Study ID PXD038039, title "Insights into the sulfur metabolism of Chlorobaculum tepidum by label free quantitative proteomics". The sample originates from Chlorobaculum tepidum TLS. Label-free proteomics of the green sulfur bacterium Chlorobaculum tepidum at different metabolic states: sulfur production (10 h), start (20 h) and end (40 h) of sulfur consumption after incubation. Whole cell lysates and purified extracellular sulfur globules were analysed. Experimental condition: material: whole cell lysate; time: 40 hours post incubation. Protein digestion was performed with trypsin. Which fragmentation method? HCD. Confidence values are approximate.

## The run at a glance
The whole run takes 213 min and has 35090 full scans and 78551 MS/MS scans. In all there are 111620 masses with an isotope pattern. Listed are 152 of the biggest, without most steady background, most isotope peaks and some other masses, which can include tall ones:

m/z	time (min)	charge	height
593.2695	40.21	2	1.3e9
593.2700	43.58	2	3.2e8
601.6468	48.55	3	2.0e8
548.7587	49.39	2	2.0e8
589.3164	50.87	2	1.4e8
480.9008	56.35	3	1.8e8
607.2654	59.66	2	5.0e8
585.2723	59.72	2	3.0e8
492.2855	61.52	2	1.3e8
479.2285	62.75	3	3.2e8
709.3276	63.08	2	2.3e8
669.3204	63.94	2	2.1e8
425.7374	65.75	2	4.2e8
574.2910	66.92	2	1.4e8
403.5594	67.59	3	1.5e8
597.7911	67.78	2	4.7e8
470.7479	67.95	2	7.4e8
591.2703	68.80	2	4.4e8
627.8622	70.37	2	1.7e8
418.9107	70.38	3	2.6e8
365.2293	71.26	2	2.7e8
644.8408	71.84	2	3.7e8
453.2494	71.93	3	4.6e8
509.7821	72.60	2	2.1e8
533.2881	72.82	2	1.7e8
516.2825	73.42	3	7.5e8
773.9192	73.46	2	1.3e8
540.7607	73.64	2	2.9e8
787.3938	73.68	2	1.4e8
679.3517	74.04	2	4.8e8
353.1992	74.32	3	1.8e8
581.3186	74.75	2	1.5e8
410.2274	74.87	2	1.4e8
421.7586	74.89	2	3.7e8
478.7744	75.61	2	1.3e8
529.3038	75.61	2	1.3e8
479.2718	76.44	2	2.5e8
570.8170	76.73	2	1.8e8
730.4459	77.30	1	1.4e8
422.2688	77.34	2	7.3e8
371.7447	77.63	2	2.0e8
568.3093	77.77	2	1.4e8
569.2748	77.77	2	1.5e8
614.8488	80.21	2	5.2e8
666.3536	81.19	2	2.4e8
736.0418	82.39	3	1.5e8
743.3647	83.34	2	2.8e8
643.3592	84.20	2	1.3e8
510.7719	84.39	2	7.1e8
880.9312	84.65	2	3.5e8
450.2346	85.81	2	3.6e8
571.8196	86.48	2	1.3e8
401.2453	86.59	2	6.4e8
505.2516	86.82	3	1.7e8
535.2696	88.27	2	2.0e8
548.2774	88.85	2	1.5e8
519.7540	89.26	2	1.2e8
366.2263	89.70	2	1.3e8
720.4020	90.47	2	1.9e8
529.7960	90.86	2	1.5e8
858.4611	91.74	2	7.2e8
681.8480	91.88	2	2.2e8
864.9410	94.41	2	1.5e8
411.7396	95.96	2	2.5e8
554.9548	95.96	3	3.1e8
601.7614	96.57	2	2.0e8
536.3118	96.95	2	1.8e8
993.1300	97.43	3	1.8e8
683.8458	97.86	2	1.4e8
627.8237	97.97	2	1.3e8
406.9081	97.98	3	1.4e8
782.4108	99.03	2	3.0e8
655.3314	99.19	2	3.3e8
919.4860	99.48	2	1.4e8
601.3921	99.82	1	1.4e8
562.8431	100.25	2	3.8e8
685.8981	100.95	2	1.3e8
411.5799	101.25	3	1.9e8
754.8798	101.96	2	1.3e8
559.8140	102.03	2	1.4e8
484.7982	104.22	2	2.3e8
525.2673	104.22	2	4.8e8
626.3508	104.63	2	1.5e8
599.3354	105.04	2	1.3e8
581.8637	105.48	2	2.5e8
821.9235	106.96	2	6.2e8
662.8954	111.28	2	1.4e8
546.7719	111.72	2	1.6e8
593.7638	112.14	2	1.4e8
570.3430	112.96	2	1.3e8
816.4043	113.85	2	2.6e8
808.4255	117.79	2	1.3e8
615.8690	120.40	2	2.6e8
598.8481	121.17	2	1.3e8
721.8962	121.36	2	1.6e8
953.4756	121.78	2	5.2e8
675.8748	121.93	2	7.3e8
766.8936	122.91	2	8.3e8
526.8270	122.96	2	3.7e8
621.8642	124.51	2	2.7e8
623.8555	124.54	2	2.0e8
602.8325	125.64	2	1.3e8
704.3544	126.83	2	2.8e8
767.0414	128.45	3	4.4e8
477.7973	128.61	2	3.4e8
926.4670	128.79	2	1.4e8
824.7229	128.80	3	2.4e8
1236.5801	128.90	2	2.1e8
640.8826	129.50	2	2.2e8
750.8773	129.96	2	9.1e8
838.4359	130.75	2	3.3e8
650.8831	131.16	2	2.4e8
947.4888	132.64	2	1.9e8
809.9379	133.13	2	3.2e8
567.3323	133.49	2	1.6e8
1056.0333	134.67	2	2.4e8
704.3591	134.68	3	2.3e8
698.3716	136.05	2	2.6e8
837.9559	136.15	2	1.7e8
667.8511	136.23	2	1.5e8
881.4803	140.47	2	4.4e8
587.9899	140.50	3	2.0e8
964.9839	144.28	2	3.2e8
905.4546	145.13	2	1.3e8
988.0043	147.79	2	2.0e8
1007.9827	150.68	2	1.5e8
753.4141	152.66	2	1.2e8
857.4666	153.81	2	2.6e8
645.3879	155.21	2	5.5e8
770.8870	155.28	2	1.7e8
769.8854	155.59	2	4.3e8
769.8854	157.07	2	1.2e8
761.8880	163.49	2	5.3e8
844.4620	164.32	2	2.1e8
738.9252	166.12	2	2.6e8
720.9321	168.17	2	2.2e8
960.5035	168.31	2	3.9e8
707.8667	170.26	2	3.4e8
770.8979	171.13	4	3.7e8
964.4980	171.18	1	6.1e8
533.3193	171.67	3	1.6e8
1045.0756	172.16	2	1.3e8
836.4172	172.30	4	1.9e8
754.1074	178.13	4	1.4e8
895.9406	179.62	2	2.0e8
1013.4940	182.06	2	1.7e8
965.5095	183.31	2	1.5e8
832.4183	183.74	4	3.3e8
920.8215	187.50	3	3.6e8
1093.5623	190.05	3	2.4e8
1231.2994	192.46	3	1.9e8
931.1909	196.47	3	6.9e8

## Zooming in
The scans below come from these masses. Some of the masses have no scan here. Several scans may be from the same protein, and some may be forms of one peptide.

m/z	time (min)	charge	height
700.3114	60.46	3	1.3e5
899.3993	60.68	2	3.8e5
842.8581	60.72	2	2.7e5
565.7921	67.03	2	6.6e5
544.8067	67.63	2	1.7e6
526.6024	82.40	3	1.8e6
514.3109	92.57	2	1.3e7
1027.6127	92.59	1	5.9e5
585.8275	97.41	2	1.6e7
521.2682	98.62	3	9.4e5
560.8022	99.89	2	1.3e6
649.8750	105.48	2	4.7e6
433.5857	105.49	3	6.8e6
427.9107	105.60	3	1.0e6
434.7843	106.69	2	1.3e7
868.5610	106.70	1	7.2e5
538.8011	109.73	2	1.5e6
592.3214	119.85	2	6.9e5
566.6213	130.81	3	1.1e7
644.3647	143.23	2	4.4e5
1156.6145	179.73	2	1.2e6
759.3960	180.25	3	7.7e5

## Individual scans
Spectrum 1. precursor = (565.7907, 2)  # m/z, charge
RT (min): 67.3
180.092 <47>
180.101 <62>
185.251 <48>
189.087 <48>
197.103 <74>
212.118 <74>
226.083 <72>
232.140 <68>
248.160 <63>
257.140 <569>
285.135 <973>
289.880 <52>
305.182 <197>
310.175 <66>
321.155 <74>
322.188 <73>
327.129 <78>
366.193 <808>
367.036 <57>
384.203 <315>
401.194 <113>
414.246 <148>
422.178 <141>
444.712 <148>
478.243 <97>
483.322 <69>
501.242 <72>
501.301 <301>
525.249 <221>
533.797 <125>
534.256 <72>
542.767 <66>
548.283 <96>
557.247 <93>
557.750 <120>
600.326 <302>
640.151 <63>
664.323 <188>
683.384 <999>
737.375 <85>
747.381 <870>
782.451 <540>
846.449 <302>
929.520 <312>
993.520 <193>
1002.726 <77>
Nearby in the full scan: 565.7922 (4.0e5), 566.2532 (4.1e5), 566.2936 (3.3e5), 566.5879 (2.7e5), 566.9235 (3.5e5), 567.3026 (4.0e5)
Ion assignments:
y4	478.24
y7 +PAT	747.38
y8 +V	846.45
y9 +F	993.52
b2 +HF	285.14
b3 +V	384.20
y4-64	414.25
y7-64	683.38
y8-64	782.45
y9-64	929.52
b3-18	366.19
a2	257.14
p-64^2	533.80
Shortlist:
* HFVPATGM[Oxidation]VR [strong]
Source protein: Heterodisulfide reductase, subunit C/succinate dehydrogenase, subunit C (CT1245, Q8KD12)

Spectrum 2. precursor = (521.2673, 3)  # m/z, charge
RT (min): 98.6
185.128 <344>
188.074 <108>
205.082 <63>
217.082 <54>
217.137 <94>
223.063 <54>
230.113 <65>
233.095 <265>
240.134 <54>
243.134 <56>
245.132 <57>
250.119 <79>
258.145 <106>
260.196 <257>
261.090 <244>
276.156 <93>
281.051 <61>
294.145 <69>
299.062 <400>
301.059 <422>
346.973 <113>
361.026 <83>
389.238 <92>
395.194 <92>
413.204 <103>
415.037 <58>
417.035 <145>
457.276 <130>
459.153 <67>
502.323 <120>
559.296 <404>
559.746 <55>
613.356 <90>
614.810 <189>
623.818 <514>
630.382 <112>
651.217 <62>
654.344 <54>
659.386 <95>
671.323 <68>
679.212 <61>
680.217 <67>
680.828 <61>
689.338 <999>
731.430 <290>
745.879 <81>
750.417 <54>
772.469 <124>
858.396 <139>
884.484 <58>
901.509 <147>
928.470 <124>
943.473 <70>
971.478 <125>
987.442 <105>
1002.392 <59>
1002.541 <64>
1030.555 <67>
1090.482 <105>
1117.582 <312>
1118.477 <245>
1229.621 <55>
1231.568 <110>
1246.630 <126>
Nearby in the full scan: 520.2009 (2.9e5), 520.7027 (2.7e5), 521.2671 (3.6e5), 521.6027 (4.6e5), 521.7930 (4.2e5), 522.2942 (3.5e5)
Ion assignments:
y2 +LK	260.20
y3 +E	389.24
y5 +RN	659.39
y6 +L	772.47
y7 +E	901.51
y8 +E	1030.56
y9 +S	1117.58
y9^2	559.30
y10 +E	1246.63
y10^2	623.82
y11^2 +M	689.34
y12^2 +L	745.88
b2 +AL	185.13
y7-17	884.48
y10-18^2	614.81
y11-17^2	680.83
ES internal	217.08
LM-28 internal	217.14
ME-28 internal	233.10
EL internal	243.13
LM internal	245.13
ME internal	261.09
Shortlist:
* ALMESEELRNELK [very strong]
Source protein: Heterodisulfide reductase, subunit C/succinate dehydrogenase, subunit C (CT1245, Q8KD12)

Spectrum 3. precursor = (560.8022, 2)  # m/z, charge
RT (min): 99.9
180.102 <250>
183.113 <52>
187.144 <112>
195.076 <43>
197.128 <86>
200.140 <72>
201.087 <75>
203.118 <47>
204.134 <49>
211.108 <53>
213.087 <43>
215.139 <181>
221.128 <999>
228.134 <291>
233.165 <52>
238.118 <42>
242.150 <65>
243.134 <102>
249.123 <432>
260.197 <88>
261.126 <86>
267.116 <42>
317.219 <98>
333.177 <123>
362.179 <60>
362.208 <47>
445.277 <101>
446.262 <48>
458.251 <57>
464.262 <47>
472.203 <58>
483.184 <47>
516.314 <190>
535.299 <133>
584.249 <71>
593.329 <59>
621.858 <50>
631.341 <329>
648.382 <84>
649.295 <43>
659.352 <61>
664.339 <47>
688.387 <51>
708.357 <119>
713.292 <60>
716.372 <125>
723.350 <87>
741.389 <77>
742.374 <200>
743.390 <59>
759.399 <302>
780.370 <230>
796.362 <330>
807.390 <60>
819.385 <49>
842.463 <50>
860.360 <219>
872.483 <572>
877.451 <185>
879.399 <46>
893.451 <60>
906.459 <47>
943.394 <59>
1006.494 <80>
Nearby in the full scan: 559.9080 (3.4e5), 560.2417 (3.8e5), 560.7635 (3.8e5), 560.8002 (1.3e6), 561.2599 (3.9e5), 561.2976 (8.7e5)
Ion assignments:
y2 +LK	260.20
y3 +G	317.22
y5 +GA	445.28
y6 +A	516.31
y7 +D	631.34
y8 +Q	759.40
y9 +L	872.48
b2 +TF	249.12
b3 +L	362.21
y8-18	741.39
y8-17	742.37
a2	221.13
LQ internal	242.15
Shortlist:
* TFLQDAGAGLK [very strong]
Source protein: Heterodisulfide reductase, subunit C/succinate dehydrogenase, subunit C (CT1245, Q8KD12)
Likely also present: IENDLAAFAR, 2+, precursor 560.29. Ions: b2 243.13, y4 464.26, b4 472.20, y5 535.30, y6 648.38, y8 877.45, y9 1006.49

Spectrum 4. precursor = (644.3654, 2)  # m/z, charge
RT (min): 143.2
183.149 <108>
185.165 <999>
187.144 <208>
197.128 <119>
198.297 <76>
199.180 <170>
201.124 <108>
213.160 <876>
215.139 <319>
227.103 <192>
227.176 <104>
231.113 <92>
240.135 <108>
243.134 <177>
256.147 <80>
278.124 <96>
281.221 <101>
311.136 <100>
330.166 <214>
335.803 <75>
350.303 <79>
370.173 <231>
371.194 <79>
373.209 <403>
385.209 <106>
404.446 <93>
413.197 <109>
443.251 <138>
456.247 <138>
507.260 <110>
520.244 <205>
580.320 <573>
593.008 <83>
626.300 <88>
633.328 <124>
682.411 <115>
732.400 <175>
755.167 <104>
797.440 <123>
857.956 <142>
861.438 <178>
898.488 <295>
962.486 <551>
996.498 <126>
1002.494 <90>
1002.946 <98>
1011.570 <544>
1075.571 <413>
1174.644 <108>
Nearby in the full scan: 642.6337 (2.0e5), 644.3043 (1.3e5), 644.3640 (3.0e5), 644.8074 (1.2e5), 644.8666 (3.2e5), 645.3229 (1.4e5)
Ion assignments:
y3 +PEK	373.21
y4 +M[Oxidation]	520.24
y5 +L	633.33
y7 +DL	861.44
y8 +T	962.49
y9 +I	1075.57
y10 +V	1174.64
b2 +IV	213.16
y4-64	456.25
y6-64	682.41
y7-64	797.44
y8-64	898.49
y9-64	1011.57
a2	185.17
ITD internal	330.17
ITDL internal	443.25
Shortlist:
* IVITDLLM[Oxidation]PEK [very strong]
Source protein: Response regulator (CT2059, Q8KAU3)

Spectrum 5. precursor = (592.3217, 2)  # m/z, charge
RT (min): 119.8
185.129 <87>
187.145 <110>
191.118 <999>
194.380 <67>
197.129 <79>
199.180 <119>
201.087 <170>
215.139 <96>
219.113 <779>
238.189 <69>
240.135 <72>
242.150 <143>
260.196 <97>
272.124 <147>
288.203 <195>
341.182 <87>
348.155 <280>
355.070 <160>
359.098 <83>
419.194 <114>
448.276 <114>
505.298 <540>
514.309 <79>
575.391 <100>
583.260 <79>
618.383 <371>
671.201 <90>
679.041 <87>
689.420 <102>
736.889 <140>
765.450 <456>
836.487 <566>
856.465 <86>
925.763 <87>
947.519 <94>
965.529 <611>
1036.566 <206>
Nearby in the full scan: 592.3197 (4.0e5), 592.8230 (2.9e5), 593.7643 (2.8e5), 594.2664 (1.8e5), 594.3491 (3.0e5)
Ion assignments:
y2 +LK	260.20
y4 +ST	448.28
y5 +G	505.30
y6 +I	618.38
y7 +F	765.45
y8 +A	836.49
y9 +E	965.53
y10 +A	1036.57
b2 +FA	219.11
b3 +E	348.16
b4 +A	419.19
y9-18	947.52
a2	191.12
TL-28 internal	187.15
TL-18 internal	197.13
AE internal	201.09
TL internal	215.14
AEA internal	272.12
Shortlist:
* FAEAFIGSTLK [very strong]
Source protein: MiaB-like tRNA modifying enzyme (CT0291.1, Q4W554)

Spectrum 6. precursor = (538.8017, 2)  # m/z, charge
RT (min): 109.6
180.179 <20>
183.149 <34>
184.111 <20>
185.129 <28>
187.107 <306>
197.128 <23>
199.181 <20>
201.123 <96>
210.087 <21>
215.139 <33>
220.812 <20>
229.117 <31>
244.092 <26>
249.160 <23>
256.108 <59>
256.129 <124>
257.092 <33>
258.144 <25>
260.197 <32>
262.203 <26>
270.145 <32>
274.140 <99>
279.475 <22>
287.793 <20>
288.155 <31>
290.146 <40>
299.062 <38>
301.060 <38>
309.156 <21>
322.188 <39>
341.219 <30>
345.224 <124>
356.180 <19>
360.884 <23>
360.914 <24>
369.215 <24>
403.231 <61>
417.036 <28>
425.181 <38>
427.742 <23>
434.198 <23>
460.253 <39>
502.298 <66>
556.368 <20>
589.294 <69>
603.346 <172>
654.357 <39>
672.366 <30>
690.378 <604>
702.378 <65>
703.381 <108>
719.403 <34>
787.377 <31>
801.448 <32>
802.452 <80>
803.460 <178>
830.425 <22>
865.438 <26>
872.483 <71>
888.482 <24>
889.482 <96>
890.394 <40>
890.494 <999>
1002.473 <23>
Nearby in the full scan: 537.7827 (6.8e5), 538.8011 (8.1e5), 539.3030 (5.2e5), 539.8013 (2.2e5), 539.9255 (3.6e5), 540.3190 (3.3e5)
Ion assignments:
y2 +DR	290.15
y3 +L	403.23
y4 +V	502.30
y5 +T	603.35
y6 +S	690.38
y7 +L	803.46
y8 +S	890.49
b2 +SV	187.11
b3 +S	274.14
y6-18	672.37
y8-18	872.48
b3-18	256.13
b4-18	369.22
SL internal	201.12
LD internal	229.12
SLS-18 internal	270.15
SLS internal	288.16
Shortlist:
* SVSLSTVLDR [very strong]
Source protein: MiaB-like tRNA modifying enzyme (CT0291.1, Q4W554)

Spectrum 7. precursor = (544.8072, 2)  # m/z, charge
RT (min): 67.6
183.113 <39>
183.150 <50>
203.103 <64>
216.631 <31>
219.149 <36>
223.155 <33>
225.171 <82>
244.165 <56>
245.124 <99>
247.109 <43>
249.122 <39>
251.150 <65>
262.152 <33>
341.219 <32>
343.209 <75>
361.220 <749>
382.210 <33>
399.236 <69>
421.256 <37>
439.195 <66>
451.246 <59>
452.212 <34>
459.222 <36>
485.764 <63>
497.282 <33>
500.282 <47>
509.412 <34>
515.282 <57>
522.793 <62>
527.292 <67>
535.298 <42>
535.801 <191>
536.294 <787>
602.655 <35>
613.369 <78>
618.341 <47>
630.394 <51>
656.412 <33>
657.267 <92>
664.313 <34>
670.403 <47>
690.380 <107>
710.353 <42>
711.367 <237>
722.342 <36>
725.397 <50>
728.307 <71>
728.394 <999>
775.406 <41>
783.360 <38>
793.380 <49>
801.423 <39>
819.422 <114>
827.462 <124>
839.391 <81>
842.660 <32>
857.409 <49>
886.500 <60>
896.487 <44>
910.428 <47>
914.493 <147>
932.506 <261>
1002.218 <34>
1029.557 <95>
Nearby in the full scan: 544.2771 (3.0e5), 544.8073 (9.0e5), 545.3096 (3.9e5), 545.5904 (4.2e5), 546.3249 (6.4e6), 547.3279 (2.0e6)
Ion assignments:
y2 +SR	262.15
y3 +V	361.22
y6 +TID	690.38
y7 +E	819.42
y8 +L	932.51
b3 +RLE	399.24
b4 +T	500.28
b5 +I	613.37
b6 +D	728.39
b7 +V	827.46
b8 +S	914.49
y2-17	245.12
y3-18	343.21
y4-17	459.22
b3-17	382.21
b6-17	711.37
b8-18	896.49
a8	886.50
p-18^2	535.80
p-17^2	536.29
Shortlist:
* RLETIDVSR [very strong]
Source protein: MiaB-like tRNA modifying enzyme (CT0291.1, Q4W554)
Likely also present: HLGLNTSAEYDREK, 3+, precursor 544.94. Ions: b2 251.15, b4 421.26, b5 535.30, y5 710.35, y6 839.39, y7 910.43

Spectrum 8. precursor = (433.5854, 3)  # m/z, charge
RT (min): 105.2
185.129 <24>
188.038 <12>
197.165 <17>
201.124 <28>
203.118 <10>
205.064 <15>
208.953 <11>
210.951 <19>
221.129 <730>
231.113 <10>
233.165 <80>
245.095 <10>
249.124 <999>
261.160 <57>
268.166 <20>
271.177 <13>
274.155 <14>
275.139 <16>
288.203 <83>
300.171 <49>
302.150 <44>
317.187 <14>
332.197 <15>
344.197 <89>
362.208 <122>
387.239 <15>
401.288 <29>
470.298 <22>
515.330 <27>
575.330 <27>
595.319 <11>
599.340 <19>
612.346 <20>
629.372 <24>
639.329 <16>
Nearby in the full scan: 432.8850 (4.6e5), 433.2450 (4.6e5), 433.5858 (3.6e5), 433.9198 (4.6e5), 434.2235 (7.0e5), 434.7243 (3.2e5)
Ion assignments:
y2 +IR	288.20
y3 +I	401.29
y4 +N	515.33
y5 +N	629.37
b4	470.30
b5 +E	599.34
b5^2	300.17
y2-17	271.18
y5-17	612.35
Shortlist:
* KILDEANNIIR [strong]
Source protein: Gas vesicle protein (CT1907, Q8KB82)

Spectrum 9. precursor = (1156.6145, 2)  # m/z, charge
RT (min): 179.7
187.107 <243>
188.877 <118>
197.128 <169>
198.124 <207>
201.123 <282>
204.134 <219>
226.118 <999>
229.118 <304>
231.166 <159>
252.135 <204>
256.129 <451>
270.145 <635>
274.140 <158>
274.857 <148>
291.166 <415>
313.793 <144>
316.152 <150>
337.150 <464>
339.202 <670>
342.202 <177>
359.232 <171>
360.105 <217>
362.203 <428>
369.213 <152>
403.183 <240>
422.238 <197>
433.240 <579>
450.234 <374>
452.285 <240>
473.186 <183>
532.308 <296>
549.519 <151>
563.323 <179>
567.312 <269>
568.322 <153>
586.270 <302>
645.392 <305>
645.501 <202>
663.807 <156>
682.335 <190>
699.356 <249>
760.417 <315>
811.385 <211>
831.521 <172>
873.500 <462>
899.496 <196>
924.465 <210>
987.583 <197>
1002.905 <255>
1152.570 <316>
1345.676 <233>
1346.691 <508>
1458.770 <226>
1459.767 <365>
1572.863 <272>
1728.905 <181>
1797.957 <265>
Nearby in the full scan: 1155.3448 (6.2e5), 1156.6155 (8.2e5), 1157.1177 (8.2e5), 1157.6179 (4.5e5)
Ion assignments:
y2 +GK	204.13
y3 +S	291.17
y4 +A	362.20
y5 +A	433.24
y6 +V	532.31
y7 +I	645.39
y8 +D	760.42
y9 +I	873.50
y13	1345.68
y14 +L	1458.77
b2 +IS	201.12
y2-17	187.11
y3-17	274.14
b3-18	270.15
b4-18	369.21
SVE internal	316.15
PQL internal	339.20
LLD internal	342.20
DDE internal	360.11
SSVE internal	403.18
PQLL internal	452.29
LDDE internal	473.19
PQLLD internal	567.31
PQLLDD internal	682.34
y14+i	1459.77
Shortlist:
* ISSVEPQLLDDELIDIVAASGK [very strong]
Source protein: MiaB-like tRNA modifying enzyme (CT0291.1, Q4W554)

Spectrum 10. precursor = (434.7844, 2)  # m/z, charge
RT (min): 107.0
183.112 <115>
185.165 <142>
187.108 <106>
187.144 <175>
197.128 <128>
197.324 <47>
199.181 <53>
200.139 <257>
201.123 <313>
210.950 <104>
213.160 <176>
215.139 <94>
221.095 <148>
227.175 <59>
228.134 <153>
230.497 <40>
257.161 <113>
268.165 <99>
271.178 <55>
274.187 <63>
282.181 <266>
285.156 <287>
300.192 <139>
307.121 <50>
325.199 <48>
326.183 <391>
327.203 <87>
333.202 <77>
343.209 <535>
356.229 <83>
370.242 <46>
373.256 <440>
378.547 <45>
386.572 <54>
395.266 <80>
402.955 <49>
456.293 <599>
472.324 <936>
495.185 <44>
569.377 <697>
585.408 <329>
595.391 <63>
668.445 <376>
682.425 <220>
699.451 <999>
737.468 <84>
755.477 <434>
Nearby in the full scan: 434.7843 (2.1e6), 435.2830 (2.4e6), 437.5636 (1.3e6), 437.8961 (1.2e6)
Ion assignments:
y3 +PAR	343.21
y4 +L	456.29
y5 +L	569.38
y6 +V	668.45
y7 +S	755.48
b2 +LS	201.12
b3 +V	300.19
y3-18	325.20
y3-17	326.18
y7-18	737.47
b2-18	183.11
b3-18	282.18
b4-18	395.27
VL-28 internal	185.17
SV internal	187.11
LL-28 internal	199.18
VL internal	213.16
LL internal	227.18
Shortlist:
* LSVLLPAR [very strong]
Source protein: Heterodisulfide reductase, subunit C/succinate dehydrogenase, subunit C (CT1245, Q8KD12)

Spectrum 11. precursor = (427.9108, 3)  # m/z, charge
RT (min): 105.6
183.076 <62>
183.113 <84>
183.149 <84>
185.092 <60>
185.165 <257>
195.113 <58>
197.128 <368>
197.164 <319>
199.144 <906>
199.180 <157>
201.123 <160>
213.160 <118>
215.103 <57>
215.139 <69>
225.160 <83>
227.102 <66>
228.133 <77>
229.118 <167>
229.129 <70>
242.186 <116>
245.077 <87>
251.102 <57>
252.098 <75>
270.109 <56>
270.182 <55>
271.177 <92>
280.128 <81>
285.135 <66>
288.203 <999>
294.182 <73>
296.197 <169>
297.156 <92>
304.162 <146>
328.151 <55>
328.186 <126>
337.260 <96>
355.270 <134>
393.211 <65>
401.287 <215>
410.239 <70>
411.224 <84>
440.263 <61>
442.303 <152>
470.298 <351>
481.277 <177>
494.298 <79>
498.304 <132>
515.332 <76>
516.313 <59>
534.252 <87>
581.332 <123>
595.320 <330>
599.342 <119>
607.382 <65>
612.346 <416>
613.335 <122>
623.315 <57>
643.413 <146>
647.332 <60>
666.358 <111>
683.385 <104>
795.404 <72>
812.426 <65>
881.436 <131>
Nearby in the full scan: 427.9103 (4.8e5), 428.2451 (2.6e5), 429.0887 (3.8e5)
Compared with scan 8, the neutral mass is about 17.02 Da lighter. Shared peaks include that scan's b4, b5, y2 and y3. Shifted by that mass: scan 8's y4 to 498.30, y5 to 612.35.
Ion assignments:
y2 +IR	288.20
y3 +I	401.29
y4 +N[Ammonia-loss]	498.30
y5 +N	612.35
y6 +A	683.39
y7 +E	812.43
b2 +KI	242.19
b3 +L	355.27
b4 +D	470.30
b5 +E	599.34
b8 +ANN[Ammonia-loss]	881.44
y2-17	271.18
y4-17	481.28
y5-17	595.32
y6-17	666.36
y7-17	795.40
b2-17	225.16
b3-18	337.26
b5-18	581.33
a4	442.30
LD-28 internal	201.12
LD internal	229.12
DE internal	245.08
Shortlist:
* KILDEANN[Ammonia-loss]IIR [weak]
* KILDEAN[Ammonia-loss]NIIR [very weak]
Source protein: Gas vesicle protein (CT1907, Q8KB82), if the peptide is right

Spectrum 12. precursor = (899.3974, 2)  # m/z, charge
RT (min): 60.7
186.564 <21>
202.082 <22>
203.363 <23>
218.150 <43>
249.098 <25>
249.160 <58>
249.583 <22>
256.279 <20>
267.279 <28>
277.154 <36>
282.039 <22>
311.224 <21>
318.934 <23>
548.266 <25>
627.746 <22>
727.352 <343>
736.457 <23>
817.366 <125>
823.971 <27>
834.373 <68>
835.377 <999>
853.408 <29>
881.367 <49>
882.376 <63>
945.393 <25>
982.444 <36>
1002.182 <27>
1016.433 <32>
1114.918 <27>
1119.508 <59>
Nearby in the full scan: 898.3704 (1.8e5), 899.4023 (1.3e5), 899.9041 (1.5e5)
Ion assignments:
y2 +AK	218.15
y5 +SNE	548.27
y8 +AAY	853.41
y9 +E	982.44
y10 +H	1119.51
b2 +LY	277.15
b8	945.39
b9 +A	1016.43
a2	249.16
Shortlist:
* LYEGSEHEAAYSNEAK [strong]
Source protein: Gas vesicle protein (CT1907, Q8KB82)

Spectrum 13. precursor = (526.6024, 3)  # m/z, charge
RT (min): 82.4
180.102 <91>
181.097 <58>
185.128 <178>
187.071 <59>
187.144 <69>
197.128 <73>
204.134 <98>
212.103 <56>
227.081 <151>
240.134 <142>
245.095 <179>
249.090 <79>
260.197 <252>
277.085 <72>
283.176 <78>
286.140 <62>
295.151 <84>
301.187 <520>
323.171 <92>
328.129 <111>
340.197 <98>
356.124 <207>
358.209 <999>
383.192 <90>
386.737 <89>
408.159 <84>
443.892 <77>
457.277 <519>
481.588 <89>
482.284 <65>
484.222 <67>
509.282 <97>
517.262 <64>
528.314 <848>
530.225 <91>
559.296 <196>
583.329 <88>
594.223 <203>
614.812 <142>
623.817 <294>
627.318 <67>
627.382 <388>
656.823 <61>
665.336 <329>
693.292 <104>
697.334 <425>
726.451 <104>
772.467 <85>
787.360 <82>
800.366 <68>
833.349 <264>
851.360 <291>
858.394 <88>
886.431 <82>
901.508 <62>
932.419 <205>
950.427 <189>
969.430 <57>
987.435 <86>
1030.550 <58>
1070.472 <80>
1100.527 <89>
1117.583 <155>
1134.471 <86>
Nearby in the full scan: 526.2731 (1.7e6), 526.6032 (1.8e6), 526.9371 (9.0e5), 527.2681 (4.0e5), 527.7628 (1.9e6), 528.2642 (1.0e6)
Compared with scan 2, this peptide measures about 16.01 Da heavier. Shared peaks include scan 2's b2, y2, y6, y7, y8, y9, y9^2 and y10^2. Shifted by that mass, divided by the ion's charge: that scan's y11^2 to 697.33.
Ion assignments:
y2 +LK	260.20
y6	772.47
y6^2	386.74
y7 +E	901.51
y8 +E	1030.55
y9 +S	1117.58
y9^2	559.30
y10^2 +E	623.82
y11^2 +M[Oxidation]	697.33
b2 +AL	185.13
y10-18^2	614.81
y11-64^2	665.34
b5-18	530.23
Shortlist:
* ALM[Oxidation]ESEELRNELK [strong]
Source protein: Heterodisulfide reductase, subunit C/succinate dehydrogenase, subunit C (CT1245, Q8KD12)
Likely also present: EKPM[Oxidation]YGEVVAVGPGK, 3+, precursor 526.27. Ions: y2 204.13, y3 301.19, y4 358.21, y5 457.28, y6 528.31, y7 627.38, y8 726.45, b7 851.36, b8 950.43

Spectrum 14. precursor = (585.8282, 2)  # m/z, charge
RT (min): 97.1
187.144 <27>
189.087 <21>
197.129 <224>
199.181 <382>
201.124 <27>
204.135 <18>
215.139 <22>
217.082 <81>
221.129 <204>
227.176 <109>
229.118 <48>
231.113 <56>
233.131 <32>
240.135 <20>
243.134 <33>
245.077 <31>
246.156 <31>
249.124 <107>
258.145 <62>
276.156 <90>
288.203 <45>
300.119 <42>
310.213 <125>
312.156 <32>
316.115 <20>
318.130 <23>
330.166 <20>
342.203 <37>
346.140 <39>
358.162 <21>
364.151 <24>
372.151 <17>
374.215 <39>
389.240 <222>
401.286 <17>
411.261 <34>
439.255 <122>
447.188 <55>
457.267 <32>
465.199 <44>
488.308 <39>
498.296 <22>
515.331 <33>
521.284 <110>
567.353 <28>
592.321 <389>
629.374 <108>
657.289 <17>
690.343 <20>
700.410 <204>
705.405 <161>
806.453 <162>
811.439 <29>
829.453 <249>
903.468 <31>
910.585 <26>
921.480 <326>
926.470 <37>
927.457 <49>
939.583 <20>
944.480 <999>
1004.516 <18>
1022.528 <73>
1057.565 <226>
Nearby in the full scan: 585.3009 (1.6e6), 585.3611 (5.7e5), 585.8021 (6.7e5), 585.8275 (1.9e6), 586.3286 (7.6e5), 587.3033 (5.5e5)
Against scan 8, the neutral mass is about 128.09 Da lighter. Shared peaks include scan 8's y2, y3, y4 and y5. Moved by the same mass: scan 8's b4 to 342.20 (b3 here).
Ion assignments:
y2 +IR	288.20
y3 +I	401.29
y4 +N	515.33
y5 +N	629.37
y6 +A	700.41
y7 +E	829.45
y8 +D	944.48
y9 +L	1057.57
b2 +IL	227.18
b3 +D	342.20
y7-18	811.44
y8-18	926.47
y8-17	927.46
a2	199.18
LD-28 internal	201.12
DE-28 internal	217.08
LD internal	229.12
DE internal	245.08
DEA internal	316.12
LDE internal	358.16
Shortlist:
* ILDEANNIIR [very strong]
Source protein: Gas vesicle protein (CT1907, Q8KB82)
Likely also present: FTDTIAFQAR, 2+, precursor 585.30. Ions: y2 246.16, b2 249.12, b3 364.15, y3 374.22, b4 465.20, y4 521.28, y5 592.32, y6 705.41, y7 806.45, y8 921.48, y9 1022.53

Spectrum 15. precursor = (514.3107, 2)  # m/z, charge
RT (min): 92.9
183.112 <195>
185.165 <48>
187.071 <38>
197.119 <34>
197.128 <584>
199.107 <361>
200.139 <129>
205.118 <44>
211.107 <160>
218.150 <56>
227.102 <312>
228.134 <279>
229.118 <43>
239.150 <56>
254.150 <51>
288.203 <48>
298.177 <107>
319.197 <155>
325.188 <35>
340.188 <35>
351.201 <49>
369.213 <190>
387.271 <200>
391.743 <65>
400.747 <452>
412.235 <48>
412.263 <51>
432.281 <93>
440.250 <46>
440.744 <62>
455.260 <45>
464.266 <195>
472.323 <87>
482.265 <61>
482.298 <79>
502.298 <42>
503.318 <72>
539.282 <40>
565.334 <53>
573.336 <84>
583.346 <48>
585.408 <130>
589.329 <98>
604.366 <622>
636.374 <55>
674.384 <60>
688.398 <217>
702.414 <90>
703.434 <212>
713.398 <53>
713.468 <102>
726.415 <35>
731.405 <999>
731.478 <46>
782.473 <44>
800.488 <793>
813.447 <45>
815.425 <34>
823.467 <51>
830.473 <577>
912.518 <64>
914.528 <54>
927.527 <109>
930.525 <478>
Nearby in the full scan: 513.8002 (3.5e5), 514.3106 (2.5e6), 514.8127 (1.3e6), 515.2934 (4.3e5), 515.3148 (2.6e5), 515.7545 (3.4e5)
Ion assignments:
y2 +AK	218.15
y3 +T	319.20
y4 +I	432.28
y5 +A	503.32
y6 +T	604.37
y7 +V	703.43
y8 +P	800.49
y8^2	400.75
y9 +N	914.53
b2 +IN	228.13
b3 +P	325.19
y8-18	782.47
y8-18^2	391.74
b2-17	211.11
a2	200.14
PVT internal	298.18
PVTA internal	369.21
PVTAI internal	482.30
PVTAIT internal	583.35
Shortlist:
* INPVTAITAK [very strong]
Source protein: Heterodisulfide reductase, subunit C/succinate dehydrogenase, subunit C (CT1245, Q8KD12)

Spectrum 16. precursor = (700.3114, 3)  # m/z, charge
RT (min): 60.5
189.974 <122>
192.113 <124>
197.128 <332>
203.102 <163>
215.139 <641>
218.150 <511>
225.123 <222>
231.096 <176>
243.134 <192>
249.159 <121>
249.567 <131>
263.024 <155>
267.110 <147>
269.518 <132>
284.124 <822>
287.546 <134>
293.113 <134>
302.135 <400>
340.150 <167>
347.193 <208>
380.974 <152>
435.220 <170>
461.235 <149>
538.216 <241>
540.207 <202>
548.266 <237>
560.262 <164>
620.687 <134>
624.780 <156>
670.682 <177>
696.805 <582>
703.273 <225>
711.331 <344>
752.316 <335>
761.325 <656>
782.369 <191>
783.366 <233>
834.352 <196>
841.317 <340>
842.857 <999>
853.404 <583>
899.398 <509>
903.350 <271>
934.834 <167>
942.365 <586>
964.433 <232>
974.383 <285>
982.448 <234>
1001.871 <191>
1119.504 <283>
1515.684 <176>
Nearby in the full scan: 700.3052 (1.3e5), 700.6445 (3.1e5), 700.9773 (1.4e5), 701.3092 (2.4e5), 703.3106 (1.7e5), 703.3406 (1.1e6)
Relative to scan 12, this peptide measures about 301.13 Da heavier. Shared peaks include that scan's y2, y5, y8, y9 and y10.
Ion assignments:
y2 +AK	218.15
y3 +E	347.19
y4 +N	461.24
y5 +S	548.27
y6 +Y	711.33
y7 +A	782.37
y8 +A	853.40
y9 +E	982.45
y10 +H	1119.50
y10^2	560.26
y11^2 +E	624.78
y13^2 +GS	696.81
y14^2 +E	761.33
y15^2 +Y	842.86
y16^2 +L	899.40
b3 +ATE	302.14
y9-18	964.43
y14-18^2	752.32
y15-17^2	834.35
b3-18	284.12
TE-28 internal	203.10
EL-28 internal	215.14
EL-18 internal	225.12
TE internal	231.10
EL internal	243.13
EH internal	267.11
YE internal	293.11
Shortlist:
* ATELYEGSEHEAAYSNEAK [very strong]
Source protein: Gas vesicle protein (CT1907, Q8KB82)

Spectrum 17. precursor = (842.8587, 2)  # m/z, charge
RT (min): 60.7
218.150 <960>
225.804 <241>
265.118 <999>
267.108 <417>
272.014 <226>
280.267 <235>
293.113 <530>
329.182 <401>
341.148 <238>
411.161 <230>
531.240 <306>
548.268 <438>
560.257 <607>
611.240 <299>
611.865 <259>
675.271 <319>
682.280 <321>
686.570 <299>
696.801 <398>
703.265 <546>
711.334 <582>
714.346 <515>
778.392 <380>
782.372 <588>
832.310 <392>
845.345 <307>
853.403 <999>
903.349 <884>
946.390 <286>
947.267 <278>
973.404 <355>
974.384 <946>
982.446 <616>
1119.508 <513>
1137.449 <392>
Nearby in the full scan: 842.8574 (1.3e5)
Relative to scan 12, this peptide measures about 113.08 Da lighter. The peaks in common include that scan's y2, y5, y8, y9 and y10. Moved by the same mass: that scan's b8 to 832.31 (b7 here), b9 to 903.35 (b8 here).
Ion assignments:
y2 +AK	218.15
y5 +SNE	548.27
y6 +Y	711.33
y7 +A	782.37
y8 +A	853.40
y9 +E	982.45
y10 +H	1119.51
y10^2	560.26
y13^2 +GSE	696.80
b2 +YE	293.11
b6	703.27
b7 +E	832.31
b8 +A	903.35
b9 +A	974.38
b10 +Y	1137.45
y3-18	329.18
y5-17	531.24
a2	265.12
a6	675.27
a9	946.39
EH internal	267.11
GSEH internal	411.16
Shortlist:
* YEGSEHEAAYSNEAK [very strong]
Source protein: Gas vesicle protein (CT1907, Q8KB82)

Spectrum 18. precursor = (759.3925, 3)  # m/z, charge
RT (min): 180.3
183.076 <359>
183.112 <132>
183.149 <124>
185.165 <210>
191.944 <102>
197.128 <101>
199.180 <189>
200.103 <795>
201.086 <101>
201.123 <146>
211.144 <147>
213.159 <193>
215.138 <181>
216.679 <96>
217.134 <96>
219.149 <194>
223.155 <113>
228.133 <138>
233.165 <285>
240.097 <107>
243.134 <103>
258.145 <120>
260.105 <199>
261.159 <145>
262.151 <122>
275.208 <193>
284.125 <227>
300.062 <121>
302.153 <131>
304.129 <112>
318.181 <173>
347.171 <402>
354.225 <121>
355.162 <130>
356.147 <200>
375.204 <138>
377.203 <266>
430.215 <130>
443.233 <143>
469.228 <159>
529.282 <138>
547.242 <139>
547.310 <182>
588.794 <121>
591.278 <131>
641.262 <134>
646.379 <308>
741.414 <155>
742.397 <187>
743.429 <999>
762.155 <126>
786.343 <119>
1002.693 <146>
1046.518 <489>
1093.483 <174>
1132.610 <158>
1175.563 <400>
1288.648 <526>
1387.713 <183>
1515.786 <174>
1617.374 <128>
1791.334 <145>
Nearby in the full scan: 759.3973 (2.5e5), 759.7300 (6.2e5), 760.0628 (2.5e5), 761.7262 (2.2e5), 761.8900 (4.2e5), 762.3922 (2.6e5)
Ion assignments:
y2 +KK	275.21
y5 +EEI	646.38
y6 +P	743.43
y9 +GMD	1046.52
y10 +E	1175.56
y11 +L	1288.65
y12 +V	1387.71
b2 +AQ	200.10
b3 +F	347.17
b2-17	183.08
b4-17	443.23
VL-28 internal	185.17
VL internal	213.16
LE-28 internal	215.14
QV internal	228.13
FI-28 internal	233.17
LE internal	243.13
MQ internal	260.11
FI internal	261.16
GIM internal	302.15
FIG internal	318.18
PEE internal	356.15
GIMQ internal	430.22
PEEI internal	469.23
Shortlist:
* AQFIGIMQVLEGMDPEEIKK [very strong]
Source protein: Heterodisulfide reductase, subunit C/succinate dehydrogenase, subunit C (CT1245, Q8KD12)

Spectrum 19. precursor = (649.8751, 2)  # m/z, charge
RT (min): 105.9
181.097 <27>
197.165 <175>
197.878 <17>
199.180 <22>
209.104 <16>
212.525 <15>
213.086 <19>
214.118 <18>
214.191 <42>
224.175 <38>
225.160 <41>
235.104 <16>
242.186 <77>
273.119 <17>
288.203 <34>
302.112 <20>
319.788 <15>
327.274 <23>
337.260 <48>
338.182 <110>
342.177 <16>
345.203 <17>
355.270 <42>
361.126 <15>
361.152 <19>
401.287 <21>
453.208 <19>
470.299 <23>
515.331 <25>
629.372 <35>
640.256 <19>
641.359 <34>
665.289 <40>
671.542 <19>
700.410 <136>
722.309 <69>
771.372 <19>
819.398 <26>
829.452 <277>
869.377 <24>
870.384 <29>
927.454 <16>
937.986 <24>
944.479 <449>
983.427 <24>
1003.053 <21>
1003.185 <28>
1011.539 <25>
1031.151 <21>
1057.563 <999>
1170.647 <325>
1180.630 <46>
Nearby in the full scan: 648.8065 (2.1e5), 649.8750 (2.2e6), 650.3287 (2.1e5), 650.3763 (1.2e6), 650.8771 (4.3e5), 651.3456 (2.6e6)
The same neutral mass as scan 8, in a different charge state. The peaks in common include scan 8's b4, y2, y3, y4 and y5.
Ion assignments:
y2 +IR	288.20
y3 +I	401.29
y4 +N	515.33
y5 +N	629.37
y6 +A	700.41
y7 +E	829.45
y8 +D	944.48
y9 +L	1057.56
y10 +I	1170.65
b2 +KI	242.19
b3 +L	355.27
b4 +D	470.30
b9	1011.54
y8-17	927.45
b2-18	224.18
b2-17	225.16
b3-18	337.26
a2	214.19
a3	327.27
p-17^2	641.36
NNI internal	342.18
Shortlist:
* KILDEANNIIR [very strong]
Source protein: Gas vesicle protein (CT1907, Q8KB82)

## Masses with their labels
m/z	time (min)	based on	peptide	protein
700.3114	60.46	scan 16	ATELYEGSEHEAAYSNEAK	Gas vesicle protein (Q8KB82)
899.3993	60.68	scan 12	LYEGSEHEAAYSNEAK	Gas vesicle protein (Q8KB82)
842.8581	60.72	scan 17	YEGSEHEAAYSNEAK	Gas vesicle protein (Q8KB82)
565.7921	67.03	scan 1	HFVPATGM[Oxidation]VR	Heterodisulfide reductase, subunit C/succinate dehydrogenase, subunit C (Q8KD12)
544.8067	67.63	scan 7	RLETIDVSR	MiaB-like tRNA modifying enzyme (Q4W554)
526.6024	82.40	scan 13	ALM[Oxidation]ESEELRNELK	Heterodisulfide reductase, subunit C/succinate dehydrogenase, subunit C (Q8KD12)
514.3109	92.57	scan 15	INPVTAITAK	Heterodisulfide reductase, subunit C/succinate dehydrogenase, subunit C (Q8KD12)
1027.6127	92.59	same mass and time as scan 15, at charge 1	INPVTAITAK	Heterodisulfide reductase, subunit C/succinate dehydrogenase, subunit C (Q8KD12)
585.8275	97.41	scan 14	ILDEANNIIR	Gas vesicle protein (Q8KB82)
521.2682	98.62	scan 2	ALMESEELRNELK	Heterodisulfide reductase, subunit C/succinate dehydrogenase, subunit C (Q8KD12)
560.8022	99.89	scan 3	TFLQDAGAGLK	Heterodisulfide reductase, subunit C/succinate dehydrogenase, subunit C (Q8KD12)
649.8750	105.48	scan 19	KILDEANNIIR	Gas vesicle protein (Q8KB82)
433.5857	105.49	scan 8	KILDEANNIIR	Gas vesicle protein (Q8KB82)
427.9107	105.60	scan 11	KILDEANN[Ammonia-loss]IIR (uncertain)	Gas vesicle protein (Q8KB82), if the peptide is right
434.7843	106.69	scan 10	LSVLLPAR	Heterodisulfide reductase, subunit C/succinate dehydrogenase, subunit C (Q8KD12)
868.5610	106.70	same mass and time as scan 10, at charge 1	LSVLLPAR	Heterodisulfide reductase, subunit C/succinate dehydrogenase, subunit C (Q8KD12)
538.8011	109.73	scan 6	SVSLSTVLDR	MiaB-like tRNA modifying enzyme (Q4W554)
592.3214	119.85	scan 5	FAEAFIGSTLK	MiaB-like tRNA modifying enzyme (Q4W554)
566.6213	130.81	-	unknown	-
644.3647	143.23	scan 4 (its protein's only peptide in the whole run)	IVITDLLM[Oxidation]PEK	Response regulator (Q8KAU3) (rests on one peptide)
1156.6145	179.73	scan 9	ISSVEPQLLDDELIDIVAASGK	MiaB-like tRNA modifying enzyme (Q4W554)
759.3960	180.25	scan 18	AQFIGIMQVLEGMDPEEIKK	Heterodisulfide reductase, subunit C/succinate dehydrogenase, subunit C (Q8KD12)

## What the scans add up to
- Scans 1, 2, 3, 10, 13, 15 and 18: 6 peptides of Heterodisulfide reductase, subunit C/succinate dehydrogenase, subunit C (CT1245, Q8KD12). These scans cover residues 143-153, 160-169, 268-275, 305-317, 328-347 and 489-498 of its 500 residues.
- Scans 5, 6, 7 and 9: 4 peptides of MiaB-like tRNA modifying enzyme (CT0291.1, Q4W554). These scans cover residues 177-186, 221-229, 232-253 and 377-387 of its 446 residues.
- Scans 8, 12, 14, 16, 17 and 19: 5 peptides of Gas vesicle protein (CT1907, Q8KB82). These scans cover residues 52-70 and 86-96 of its 108 residues. Scan 11 may belong here too.